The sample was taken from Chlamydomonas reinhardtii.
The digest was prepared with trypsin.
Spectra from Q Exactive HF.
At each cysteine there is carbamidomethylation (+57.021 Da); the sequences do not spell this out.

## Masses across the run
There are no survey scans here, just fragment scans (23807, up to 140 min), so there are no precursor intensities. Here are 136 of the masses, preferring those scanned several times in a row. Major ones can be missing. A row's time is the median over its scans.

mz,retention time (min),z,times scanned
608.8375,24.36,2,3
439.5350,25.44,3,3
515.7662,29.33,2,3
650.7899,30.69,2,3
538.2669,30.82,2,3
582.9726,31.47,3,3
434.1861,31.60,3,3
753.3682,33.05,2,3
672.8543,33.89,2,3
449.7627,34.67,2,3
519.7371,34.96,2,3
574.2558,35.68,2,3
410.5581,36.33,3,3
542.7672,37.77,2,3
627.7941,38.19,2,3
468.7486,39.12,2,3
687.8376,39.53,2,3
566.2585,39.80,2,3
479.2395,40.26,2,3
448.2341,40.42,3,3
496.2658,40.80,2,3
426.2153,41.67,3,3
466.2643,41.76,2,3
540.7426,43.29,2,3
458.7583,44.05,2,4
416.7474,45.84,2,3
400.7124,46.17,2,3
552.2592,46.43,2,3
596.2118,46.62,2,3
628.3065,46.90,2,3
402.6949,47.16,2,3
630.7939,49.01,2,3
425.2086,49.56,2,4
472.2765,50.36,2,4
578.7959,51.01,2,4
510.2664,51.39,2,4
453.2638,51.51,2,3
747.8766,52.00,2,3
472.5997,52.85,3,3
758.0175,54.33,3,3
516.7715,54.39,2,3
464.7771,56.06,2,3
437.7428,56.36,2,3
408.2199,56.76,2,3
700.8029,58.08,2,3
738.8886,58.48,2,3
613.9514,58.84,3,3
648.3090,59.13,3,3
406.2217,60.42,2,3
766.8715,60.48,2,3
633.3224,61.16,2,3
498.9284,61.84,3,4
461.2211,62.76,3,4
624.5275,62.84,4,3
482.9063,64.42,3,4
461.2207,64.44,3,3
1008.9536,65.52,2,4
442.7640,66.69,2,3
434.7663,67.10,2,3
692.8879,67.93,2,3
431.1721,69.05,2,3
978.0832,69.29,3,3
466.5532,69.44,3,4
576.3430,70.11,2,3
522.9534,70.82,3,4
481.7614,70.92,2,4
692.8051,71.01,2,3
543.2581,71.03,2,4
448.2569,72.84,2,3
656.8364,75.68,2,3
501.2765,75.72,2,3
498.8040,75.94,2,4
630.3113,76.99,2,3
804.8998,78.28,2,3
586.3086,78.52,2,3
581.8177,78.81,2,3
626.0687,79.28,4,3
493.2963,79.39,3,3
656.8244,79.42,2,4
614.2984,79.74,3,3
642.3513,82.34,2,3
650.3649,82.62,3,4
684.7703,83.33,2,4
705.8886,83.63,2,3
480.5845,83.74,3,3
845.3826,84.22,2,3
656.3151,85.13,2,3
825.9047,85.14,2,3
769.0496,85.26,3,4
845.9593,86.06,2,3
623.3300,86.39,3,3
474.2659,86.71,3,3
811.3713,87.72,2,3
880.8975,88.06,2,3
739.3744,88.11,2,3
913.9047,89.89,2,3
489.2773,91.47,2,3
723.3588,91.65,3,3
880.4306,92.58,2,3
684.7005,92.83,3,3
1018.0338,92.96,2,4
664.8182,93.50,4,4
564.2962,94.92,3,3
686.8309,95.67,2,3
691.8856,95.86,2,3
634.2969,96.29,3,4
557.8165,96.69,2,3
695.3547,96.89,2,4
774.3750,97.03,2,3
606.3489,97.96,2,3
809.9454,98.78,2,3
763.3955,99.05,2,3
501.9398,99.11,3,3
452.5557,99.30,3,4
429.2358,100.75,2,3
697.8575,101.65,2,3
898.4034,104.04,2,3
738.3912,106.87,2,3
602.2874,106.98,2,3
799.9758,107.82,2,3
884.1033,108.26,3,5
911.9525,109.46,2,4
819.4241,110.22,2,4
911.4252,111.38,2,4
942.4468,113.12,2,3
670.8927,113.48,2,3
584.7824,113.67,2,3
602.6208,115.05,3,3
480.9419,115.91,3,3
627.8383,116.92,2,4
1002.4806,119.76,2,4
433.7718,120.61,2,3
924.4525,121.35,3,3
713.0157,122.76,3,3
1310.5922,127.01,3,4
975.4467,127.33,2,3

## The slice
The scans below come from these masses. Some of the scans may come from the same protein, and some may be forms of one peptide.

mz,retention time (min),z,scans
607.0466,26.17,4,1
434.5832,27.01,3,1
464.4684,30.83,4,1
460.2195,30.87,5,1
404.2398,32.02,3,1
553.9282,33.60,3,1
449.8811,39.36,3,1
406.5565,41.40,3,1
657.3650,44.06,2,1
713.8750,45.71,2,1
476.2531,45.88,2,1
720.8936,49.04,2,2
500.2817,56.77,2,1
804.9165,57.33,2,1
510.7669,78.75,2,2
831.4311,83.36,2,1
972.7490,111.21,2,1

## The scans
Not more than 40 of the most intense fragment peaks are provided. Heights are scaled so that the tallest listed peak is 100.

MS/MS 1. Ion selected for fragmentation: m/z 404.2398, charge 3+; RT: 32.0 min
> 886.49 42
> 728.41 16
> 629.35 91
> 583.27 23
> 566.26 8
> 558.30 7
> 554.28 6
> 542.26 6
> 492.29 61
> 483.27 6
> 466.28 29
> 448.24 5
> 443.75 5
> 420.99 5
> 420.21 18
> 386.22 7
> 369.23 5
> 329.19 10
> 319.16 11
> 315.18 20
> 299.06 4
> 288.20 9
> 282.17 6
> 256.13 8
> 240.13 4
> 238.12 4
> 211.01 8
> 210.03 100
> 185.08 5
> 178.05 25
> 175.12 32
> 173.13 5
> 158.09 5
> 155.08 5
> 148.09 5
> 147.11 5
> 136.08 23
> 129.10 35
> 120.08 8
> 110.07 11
Putative IDs:
#1 KVPGTVHFVAR (prob. 99%)
Annotated peaks: y(1) at 175.12 | y(4) at 492.29 | y(5) at 629.35 | y(5) 2+ at 315.18 | y(6) at 728.41 | y(8) at 886.49 | y(8) 2+ at 443.75 | y(1)-NH3 at 158.09 | y(9)-H2O 2+ at 483.27 | int. PG at 155.08 | immonium H at 110.07 | immonium F at 120.08

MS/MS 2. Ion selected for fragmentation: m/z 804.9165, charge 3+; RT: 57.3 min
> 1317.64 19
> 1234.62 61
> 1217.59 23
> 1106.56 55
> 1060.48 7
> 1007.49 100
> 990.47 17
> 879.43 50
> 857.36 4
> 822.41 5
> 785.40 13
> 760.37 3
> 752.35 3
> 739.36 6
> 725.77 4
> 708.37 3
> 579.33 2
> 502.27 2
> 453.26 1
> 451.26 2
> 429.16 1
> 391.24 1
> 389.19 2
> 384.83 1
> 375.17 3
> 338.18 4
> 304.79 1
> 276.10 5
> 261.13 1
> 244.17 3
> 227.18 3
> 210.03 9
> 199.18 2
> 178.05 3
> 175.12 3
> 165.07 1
Putative IDs: unknown

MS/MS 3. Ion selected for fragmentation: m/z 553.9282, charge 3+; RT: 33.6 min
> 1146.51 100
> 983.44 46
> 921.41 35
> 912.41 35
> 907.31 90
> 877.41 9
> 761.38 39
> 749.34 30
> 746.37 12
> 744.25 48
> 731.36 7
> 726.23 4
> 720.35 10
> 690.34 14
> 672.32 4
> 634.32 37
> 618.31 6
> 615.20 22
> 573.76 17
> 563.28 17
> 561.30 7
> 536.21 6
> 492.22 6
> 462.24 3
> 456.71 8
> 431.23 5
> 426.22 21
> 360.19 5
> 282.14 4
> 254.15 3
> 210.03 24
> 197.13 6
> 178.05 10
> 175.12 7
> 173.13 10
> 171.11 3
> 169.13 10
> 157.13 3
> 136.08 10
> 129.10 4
Putative IDs:
#1 LGM(ox)PVYAYDAHGHGR (prob. 99%)
Annotated peaks: y(1) at 175.12 | y(4) at 426.22 | y(5) at 563.28 | y(5) 2+ at 282.14 | y(6) at 634.32 | y(7) at 749.34 | y(8) at 912.41 | y(8) 2+ at 456.71 | y(9) at 983.44 | y(9) 2+ at 492.22 | y(10) at 1146.51 | y(10) 2+ at 573.76 | b(2) at 171.11 | b(3)-CH4SO at 254.15 | int. PV-CO at 169.13 | int. PV at 197.13 | int. PVY at 360.19 | int. PVYA at 431.23 | immonium Y at 136.08
Probably mixed in: ALCAEVEASR [z=2] - y(5) at 561.30 | y(6) at 690.34 | y(7) at 761.38 | y(8) at 921.41

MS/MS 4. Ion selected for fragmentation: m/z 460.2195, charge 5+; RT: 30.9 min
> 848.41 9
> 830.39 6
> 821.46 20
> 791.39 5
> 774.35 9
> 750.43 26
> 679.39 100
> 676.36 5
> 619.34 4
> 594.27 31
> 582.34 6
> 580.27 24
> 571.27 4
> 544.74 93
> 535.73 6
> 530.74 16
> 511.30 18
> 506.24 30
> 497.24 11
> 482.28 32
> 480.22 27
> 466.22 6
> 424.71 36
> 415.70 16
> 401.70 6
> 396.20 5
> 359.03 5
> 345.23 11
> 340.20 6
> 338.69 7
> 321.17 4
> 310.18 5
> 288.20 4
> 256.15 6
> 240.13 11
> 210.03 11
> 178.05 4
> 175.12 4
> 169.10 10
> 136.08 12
Putative IDs:
#1 GGAEKYSHEEVVYGDGHHGLR (prob. 99%)
Annotated peaks: y(1) at 175.12 | y(2) at 288.20 | y(3) at 345.23 | y(4) at 482.28 | y(5) at 619.34 | y(5) 2+ at 310.18 | y(6) at 676.36 | y(6) 2+ at 338.69 | y(7) at 791.39 | y(7) 2+ at 396.20 | y(8) at 848.41 | y(8) 2+ at 424.71 | y(9) 2+ at 506.24 | b(8) at 830.39 | b(8) 2+ at 415.70 | b(9) 2+ at 480.22 | b(10) 2+ at 544.74 | b(11) 2+ at 594.27 | y(9)-H2O 2+ at 497.24 | b(10)-H2O 2+ at 535.73 | immonium Y at 136.08

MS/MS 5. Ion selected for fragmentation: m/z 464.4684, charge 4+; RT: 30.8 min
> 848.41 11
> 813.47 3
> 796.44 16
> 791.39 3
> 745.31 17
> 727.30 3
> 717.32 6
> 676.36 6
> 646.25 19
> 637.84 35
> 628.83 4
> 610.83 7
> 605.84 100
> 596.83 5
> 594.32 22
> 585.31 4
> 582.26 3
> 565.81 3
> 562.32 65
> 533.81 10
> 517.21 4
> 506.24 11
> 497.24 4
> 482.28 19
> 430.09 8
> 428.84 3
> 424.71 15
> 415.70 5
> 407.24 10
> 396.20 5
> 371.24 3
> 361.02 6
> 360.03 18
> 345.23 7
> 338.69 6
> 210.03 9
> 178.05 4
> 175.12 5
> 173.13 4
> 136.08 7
Against scan 4, this peptide measures about 442.22 Da lighter. Shared peaks include that scan's y(4), y(6), y(6) 2+, y(7), y(7) 2+, y(8), y(8) 2+ and y(9) 2+.
Putative IDs:
#1 YSHEEVVYGDGHHGLR (prob. 99%)
Annotated peaks: y(1) at 175.12 | y(3) at 345.23 | y(4) at 482.28 | y(6) at 676.36 | y(6) 2+ at 338.69 | y(7) at 791.39 | y(7) 2+ at 396.20 | y(8) at 848.41 | y(8) 2+ at 424.71 | y(9) 2+ at 506.24 | b(4) at 517.21 | b(5) at 646.25 | b(6) at 745.31 | y(8)-H2O 2+ at 415.70 | y(9)-H2O 2+ at 497.24 | a(6) at 717.32 | immonium Y at 136.08

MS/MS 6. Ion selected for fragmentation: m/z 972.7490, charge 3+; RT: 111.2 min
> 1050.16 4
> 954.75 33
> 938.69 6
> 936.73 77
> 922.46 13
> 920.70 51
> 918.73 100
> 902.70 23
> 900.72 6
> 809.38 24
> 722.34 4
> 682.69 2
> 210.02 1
Putative IDs: no confident match

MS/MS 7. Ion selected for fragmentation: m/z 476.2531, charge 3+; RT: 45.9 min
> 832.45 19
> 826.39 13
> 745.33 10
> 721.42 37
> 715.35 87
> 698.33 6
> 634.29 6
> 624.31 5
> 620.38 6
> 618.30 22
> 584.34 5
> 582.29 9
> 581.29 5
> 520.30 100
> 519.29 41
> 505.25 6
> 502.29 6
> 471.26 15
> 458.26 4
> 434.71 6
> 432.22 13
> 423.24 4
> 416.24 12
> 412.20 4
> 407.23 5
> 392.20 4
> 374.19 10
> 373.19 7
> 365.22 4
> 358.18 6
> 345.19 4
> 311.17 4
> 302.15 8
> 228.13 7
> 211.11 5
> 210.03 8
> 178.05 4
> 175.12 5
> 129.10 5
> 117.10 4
Putative IDs:
#1 LKNDIQPWQER (prob. 98%)
Annotated peaks: y(1) at 175.12 | y(3) at 432.22 | y(4) at 618.30 | y(5) at 715.35 | y(5) 2+ at 358.18 | b(4) at 471.26 | b(5) at 584.34 | y(5)-NH3 at 698.33 | y(6)-NH3 at 826.39 | int. QPW at 412.20

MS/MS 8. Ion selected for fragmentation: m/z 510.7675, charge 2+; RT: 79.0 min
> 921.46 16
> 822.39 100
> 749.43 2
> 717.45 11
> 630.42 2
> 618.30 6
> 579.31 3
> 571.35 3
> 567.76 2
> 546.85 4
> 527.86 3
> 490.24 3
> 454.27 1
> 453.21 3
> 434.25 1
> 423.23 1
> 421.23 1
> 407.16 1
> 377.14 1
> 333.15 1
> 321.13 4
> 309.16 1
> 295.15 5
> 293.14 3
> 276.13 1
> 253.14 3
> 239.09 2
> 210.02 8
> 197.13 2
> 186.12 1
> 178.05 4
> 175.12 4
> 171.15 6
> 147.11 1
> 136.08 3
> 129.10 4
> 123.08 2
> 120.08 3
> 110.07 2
Putative IDs:
#1 VVGFQWER (prob. 98%)
Annotated peaks: y(1) at 175.12 | y(3) at 490.24 | y(4) at 618.30 | y(6) at 822.39 | y(7) at 921.46 | a(2) at 171.15 | int. FQ at 276.13 | int. GFQ at 333.15 | immonium F at 120.08

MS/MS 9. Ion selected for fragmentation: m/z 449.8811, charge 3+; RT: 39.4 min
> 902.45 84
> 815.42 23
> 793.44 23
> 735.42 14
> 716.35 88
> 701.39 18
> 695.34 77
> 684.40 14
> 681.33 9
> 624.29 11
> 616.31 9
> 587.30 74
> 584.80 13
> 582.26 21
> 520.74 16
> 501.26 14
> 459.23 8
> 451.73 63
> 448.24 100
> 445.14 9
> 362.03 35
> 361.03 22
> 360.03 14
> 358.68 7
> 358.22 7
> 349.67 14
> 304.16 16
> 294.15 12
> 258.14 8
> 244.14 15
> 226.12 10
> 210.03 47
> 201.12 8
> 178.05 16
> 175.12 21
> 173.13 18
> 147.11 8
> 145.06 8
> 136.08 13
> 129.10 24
Putative IDs:
#1 DGN(deam)GVSVEHGAFR isolated at M+2 (prob. 60%)
#2 DGNGVSVEHGAFR isolated at M+3 (prob. 25%)
Either deamidation, or the instrument picked a heavier isotope.
Annotated peaks (best match): y(1) at 175.12 | y(5) at 587.30 | y(5) 2+ at 294.15 | y(6) at 716.35 | y(6) 2+ at 358.68 | y(7) at 815.42 | y(8) at 902.45 | y(8) 2+ at 451.73 | y(9) 2+ at 501.26 | y(6)-H2O 2+ at 349.67 | a(2) at 145.06

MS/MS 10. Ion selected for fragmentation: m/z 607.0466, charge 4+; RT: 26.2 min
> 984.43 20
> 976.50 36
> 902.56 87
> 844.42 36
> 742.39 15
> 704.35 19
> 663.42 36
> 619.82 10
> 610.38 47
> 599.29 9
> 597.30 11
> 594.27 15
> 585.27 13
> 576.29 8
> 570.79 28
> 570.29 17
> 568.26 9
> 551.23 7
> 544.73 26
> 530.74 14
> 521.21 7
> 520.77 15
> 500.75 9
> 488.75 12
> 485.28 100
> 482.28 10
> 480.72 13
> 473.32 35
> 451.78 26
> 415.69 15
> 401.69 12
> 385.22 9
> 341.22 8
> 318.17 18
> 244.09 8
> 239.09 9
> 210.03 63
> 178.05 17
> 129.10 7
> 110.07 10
Against scan 4, this peptide measures about 128.10 Da heavier. Shared peaks include scan 4's b(8) 2+, b(10) 2+ and b(11) 2+. Shifted by that mass, divided by the ion's charge: that scan's y(3) to 473.32 (y(4) here), y(4) to 610.38 (y(5) here), y(8) to 976.50 (y(9) here), y(8) 2+ to 488.75 (y(9) 2+ here), y(9) 2+ to 570.29 (y(10) 2+ here).
Putative IDs:
#1 GGAEKYSHEEVVYGDGHHGLRK (prob. 90%)
Annotated peaks: y(4) at 473.32 | y(5) at 610.38 | y(9) at 976.50 | y(9) 2+ at 488.75 | y(10) 2+ at 570.29 | y(11) 2+ at 619.82 | y(18) 3+ at 704.35 | b(8) 2+ at 415.69 | b(10) 2+ at 544.73 | b(11) 2+ at 594.27 | y(1)-H2O at 129.10 | b(11)-H2O 2+ at 585.27 | immonium H at 110.07

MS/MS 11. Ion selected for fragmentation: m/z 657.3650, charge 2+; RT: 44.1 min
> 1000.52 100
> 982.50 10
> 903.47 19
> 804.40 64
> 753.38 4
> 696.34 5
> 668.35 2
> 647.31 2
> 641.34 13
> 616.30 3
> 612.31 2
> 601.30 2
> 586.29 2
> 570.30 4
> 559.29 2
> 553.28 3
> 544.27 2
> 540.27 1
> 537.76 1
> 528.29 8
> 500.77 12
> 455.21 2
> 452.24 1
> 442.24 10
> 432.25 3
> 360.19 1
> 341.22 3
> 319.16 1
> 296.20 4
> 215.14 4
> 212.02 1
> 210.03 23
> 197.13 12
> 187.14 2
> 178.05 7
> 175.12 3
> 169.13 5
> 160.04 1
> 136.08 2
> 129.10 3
Putative IDs:
#1 ITVPVYAQHGTK (prob. 99%)
Annotated peaks: y(4) at 442.24 | y(5) at 570.30 | y(6) at 641.34 | y(7) at 804.40 | y(8) at 903.47 | y(8) 2+ at 452.24 | y(9) at 1000.52 | y(9) 2+ at 500.77 | b(2) at 215.14 | y(1)-H2O at 129.10 | b(2)-H2O at 197.13 | b(3)-H2O at 296.20 | a(2) at 187.14 | int. PVY at 360.19 | int. PVYAQ at 559.29 | immonium Y at 136.08

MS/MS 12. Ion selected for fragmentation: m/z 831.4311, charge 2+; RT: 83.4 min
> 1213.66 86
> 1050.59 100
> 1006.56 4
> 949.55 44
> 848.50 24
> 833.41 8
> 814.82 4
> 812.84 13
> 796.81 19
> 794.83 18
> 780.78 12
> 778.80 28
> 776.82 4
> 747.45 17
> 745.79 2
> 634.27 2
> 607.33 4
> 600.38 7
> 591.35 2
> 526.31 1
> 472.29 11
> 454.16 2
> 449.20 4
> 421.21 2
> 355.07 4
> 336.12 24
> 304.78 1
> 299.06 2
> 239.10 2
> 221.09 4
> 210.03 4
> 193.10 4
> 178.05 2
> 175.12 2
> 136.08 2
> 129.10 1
Putative IDs:
#1 GYDLYTTTFKPTVR (prob. 99%)
Annotated peaks: y(1) at 175.12 | y(4) at 472.29 | y(5) at 600.38 | y(6) at 747.45 | y(7) at 848.50 | y(8) at 949.55 | y(9) at 1050.59 | y(10) at 1213.66 | y(10) 2+ at 607.33 | b(2) at 221.09 | b(3) at 336.12 | b(4) at 449.20 | a(2) at 193.10 | a(4) at 421.21 | immonium Y at 136.08

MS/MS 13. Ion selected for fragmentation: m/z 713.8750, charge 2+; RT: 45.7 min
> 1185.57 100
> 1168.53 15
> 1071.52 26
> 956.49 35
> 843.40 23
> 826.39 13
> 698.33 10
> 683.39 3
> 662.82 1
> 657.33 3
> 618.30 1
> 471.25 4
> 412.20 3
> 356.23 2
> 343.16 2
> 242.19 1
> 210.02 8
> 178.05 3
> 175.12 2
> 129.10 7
Same neutral mass as scan 7, in a different charge state and at about the same time. Recurring here: that scan's b(4), y(1) and y(4).
Putative IDs:
#1 LKNDIQPWQER (prob. 99%)
Annotated peaks: y(1) at 175.12 | y(4) at 618.30 | y(7) at 956.49 | y(8) at 1071.52 | y(9) at 1185.57 | y(10) 2+ at 657.33 | b(2) at 242.19 | b(3) at 356.23 | b(4) at 471.25 | y(5)-NH3 at 698.33 | y(6)-NH3 at 826.39 | y(9)-NH3 at 1168.53 | int. NDI at 343.16 | int. QPW at 412.20

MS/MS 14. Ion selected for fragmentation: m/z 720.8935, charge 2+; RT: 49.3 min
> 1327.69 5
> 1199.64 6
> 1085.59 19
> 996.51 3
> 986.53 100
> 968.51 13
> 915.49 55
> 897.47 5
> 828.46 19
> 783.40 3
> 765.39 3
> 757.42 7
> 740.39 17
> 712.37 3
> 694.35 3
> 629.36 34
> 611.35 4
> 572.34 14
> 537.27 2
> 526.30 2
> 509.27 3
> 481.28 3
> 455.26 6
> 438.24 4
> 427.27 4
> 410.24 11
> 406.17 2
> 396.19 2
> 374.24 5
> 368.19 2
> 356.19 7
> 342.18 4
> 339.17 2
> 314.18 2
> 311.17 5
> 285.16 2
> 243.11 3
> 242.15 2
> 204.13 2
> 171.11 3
Putative IDs:
#1 LGANVASAQGPTGLGK (prob. 99%)
Annotated peaks: y(2) at 204.13 | y(4) at 374.24 | y(6) at 572.34 | y(7) at 629.36 | y(8) at 757.42 | y(9) at 828.46 | y(10) at 915.49 | y(11) at 986.53 | y(12) at 1085.59 | y(13) at 1199.64 | y(15) at 1327.69 | b(2) at 171.11 | b(3) at 242.15 | b(4) at 356.19 | b(5) at 455.26 | b(6) at 526.30 | y(7)-H2O at 611.35 | y(8)-NH3 at 740.39 | y(10)-H2O at 897.47 | y(11)-H2O at 968.51 | b(4)-NH3 at 339.17 | b(5)-NH3 at 438.24 | b(6)-NH3 at 509.27 | int. GAN at 243.11 | int. ANV at 285.16 | int. GANV at 342.18

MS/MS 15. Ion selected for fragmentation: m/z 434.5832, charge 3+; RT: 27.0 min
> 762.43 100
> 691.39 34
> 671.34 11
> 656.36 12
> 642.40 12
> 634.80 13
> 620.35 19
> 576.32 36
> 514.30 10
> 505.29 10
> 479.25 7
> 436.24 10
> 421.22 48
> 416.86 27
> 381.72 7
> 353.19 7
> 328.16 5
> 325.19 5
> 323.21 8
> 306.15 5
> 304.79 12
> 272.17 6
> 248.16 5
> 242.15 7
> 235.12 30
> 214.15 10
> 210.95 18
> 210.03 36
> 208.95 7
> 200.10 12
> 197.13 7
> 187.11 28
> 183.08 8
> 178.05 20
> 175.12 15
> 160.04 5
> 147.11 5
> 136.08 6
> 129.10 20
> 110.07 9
Putative IDs:
#1 AQQLVAAAKPHPA (prob. 99%)
Annotated peaks: y(2) at 187.11 | y(4) at 421.22 | y(6) at 620.35 | y(7) at 691.39 | y(8) at 762.43 | y(8) 2+ at 381.72 | b(2) at 200.10 | b(3) at 328.16 | y(3)-H2O at 306.15 | b(2)-NH3 at 183.08 | int. QL-CO at 214.15 | int. PH at 235.12 | int. QL at 242.15 | immonium H at 110.07

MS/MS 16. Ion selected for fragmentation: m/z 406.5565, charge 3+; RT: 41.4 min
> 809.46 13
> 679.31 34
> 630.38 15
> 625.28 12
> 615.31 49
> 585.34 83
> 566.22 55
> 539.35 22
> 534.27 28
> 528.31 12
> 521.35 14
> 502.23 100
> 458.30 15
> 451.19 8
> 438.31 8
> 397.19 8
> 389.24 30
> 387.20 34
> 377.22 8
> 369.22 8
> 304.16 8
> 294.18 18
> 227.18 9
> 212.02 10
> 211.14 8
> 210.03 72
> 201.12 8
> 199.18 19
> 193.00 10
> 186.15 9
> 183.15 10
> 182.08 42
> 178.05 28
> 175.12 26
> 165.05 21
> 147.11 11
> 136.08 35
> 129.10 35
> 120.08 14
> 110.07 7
Putative IDs:
#1 KVPITLDM(ox)ER (prob. 99%)
Annotated peaks: y(1) at 175.12 | y(2) at 304.16 | y(3) at 451.19 | y(4) at 566.22 | y(5) at 679.31 | b(4) at 438.31 | b(5) at 539.35 | y(3)-CH4SO at 387.20 | y(4)-CH4SO at 502.23 | y(5)-CH4SO at 615.31 | b(2)-NH3 at 211.14 | b(5)-H2O at 521.35

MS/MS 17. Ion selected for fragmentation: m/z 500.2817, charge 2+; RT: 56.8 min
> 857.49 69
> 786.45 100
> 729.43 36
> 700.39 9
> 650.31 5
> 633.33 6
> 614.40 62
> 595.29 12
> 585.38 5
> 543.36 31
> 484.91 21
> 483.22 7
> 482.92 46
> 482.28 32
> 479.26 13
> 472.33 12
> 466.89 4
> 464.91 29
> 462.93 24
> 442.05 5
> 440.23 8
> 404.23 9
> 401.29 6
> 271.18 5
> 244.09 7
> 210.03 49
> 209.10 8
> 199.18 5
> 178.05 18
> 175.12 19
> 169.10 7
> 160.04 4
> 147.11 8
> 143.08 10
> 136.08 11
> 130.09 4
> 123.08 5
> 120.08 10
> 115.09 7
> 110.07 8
Putative IDs:
#1 AAAGDAAALLR (prob. 99%)
Annotated peaks: y(1) at 175.12 | y(3) at 401.29 | y(4) at 472.33 | y(5) at 543.36 | y(6) at 614.40 | y(7) at 729.43 | y(8) at 786.45 | y(9) at 857.49 | b(2) at 143.08 | y(2)-NH3 at 271.18 | a(2) at 115.09 | int. AGD at 244.09

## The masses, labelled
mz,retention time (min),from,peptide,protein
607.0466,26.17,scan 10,GGAEKYSHEEVVYGDGHHGLRK,Uncharacterized protein (A8IU42)
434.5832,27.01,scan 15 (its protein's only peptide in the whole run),AQQLVAAAKPHPA,Uncharacterized protein (A8IYH3) (rests on one peptide)
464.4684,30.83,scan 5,YSHEEVVYGDGHHGLR,Uncharacterized protein (A8IU42)
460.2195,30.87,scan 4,GGAEKYSHEEVVYGDGHHGLR,Uncharacterized protein (A8IU42)
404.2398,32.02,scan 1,KVPGTVHFVAR,Thioredoxin domain-containing protein (A0A2K3E2I4)
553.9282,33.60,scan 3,LGM(ox)PVYAYDAHGHGR,Serine aminopeptidase S33 domain-containing protein (A0A2K3CQ50)
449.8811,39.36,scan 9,DGN(deam)GVSVEHGAFR isolated at M+2 (uncertain),Serine aminopeptidase S33 domain-containing protein (A0A2K3CQ50)
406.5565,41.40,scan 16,KVPITLDM(ox)ER,Thioredoxin domain-containing protein (A0A2K3E2I4)
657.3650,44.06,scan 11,ITVPVYAQHGTK,Serine aminopeptidase S33 domain-containing protein (A0A2K3CQ50)
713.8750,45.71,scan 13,LKNDIQPWQER,psbC
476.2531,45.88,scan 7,LKNDIQPWQER,psbC
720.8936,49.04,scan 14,LGANVASAQGPTGLGK,psbC
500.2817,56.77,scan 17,AAAGDAAALLR,Uncharacterized protein (A0A2K3DRW2)
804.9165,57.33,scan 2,unlabelled,-
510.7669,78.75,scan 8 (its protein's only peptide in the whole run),VVGFQWER,Mitochondrial putative NADH:ubiquinone oxidoreductase 6.5 kDa subunit (Q6QIV8) (rests on one peptide)
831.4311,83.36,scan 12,GYDLYTTTFKPTVR,Serine aminopeptidase S33 domain-containing protein (A0A2K3CQ50)
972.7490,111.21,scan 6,unlabelled,-

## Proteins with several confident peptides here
- Scans 1 and 16: 2 peptides of Thioredoxin domain-containing protein (CHLRE_02g104350v5, A0A2K3E2I4). These scans cover residues 107-116 and 299-309 of its 476 residues.
- Scans 3, 9, 11 and 12: 4 peptides of Serine aminopeptidase S33 domain-containing protein (CHLRE_17g718600v5, A0A2K3CQ50). These scans cover residues 22-34, 38-51, 81-95 and 285-296 of its 352 residues.
- Scans 4, 5 and 10: 3 peptides of Uncharacterized protein (CHLRE_07g349350v5, A8IU42). These scans cover residues 27-48 of its 101 residues.
- Scans 7, 13 and 14: 2 peptides of Photosystem II CP43 reaction center protein (psbC, P10898). These scans cover residues 312-327 and 368-378 of its 461 residues.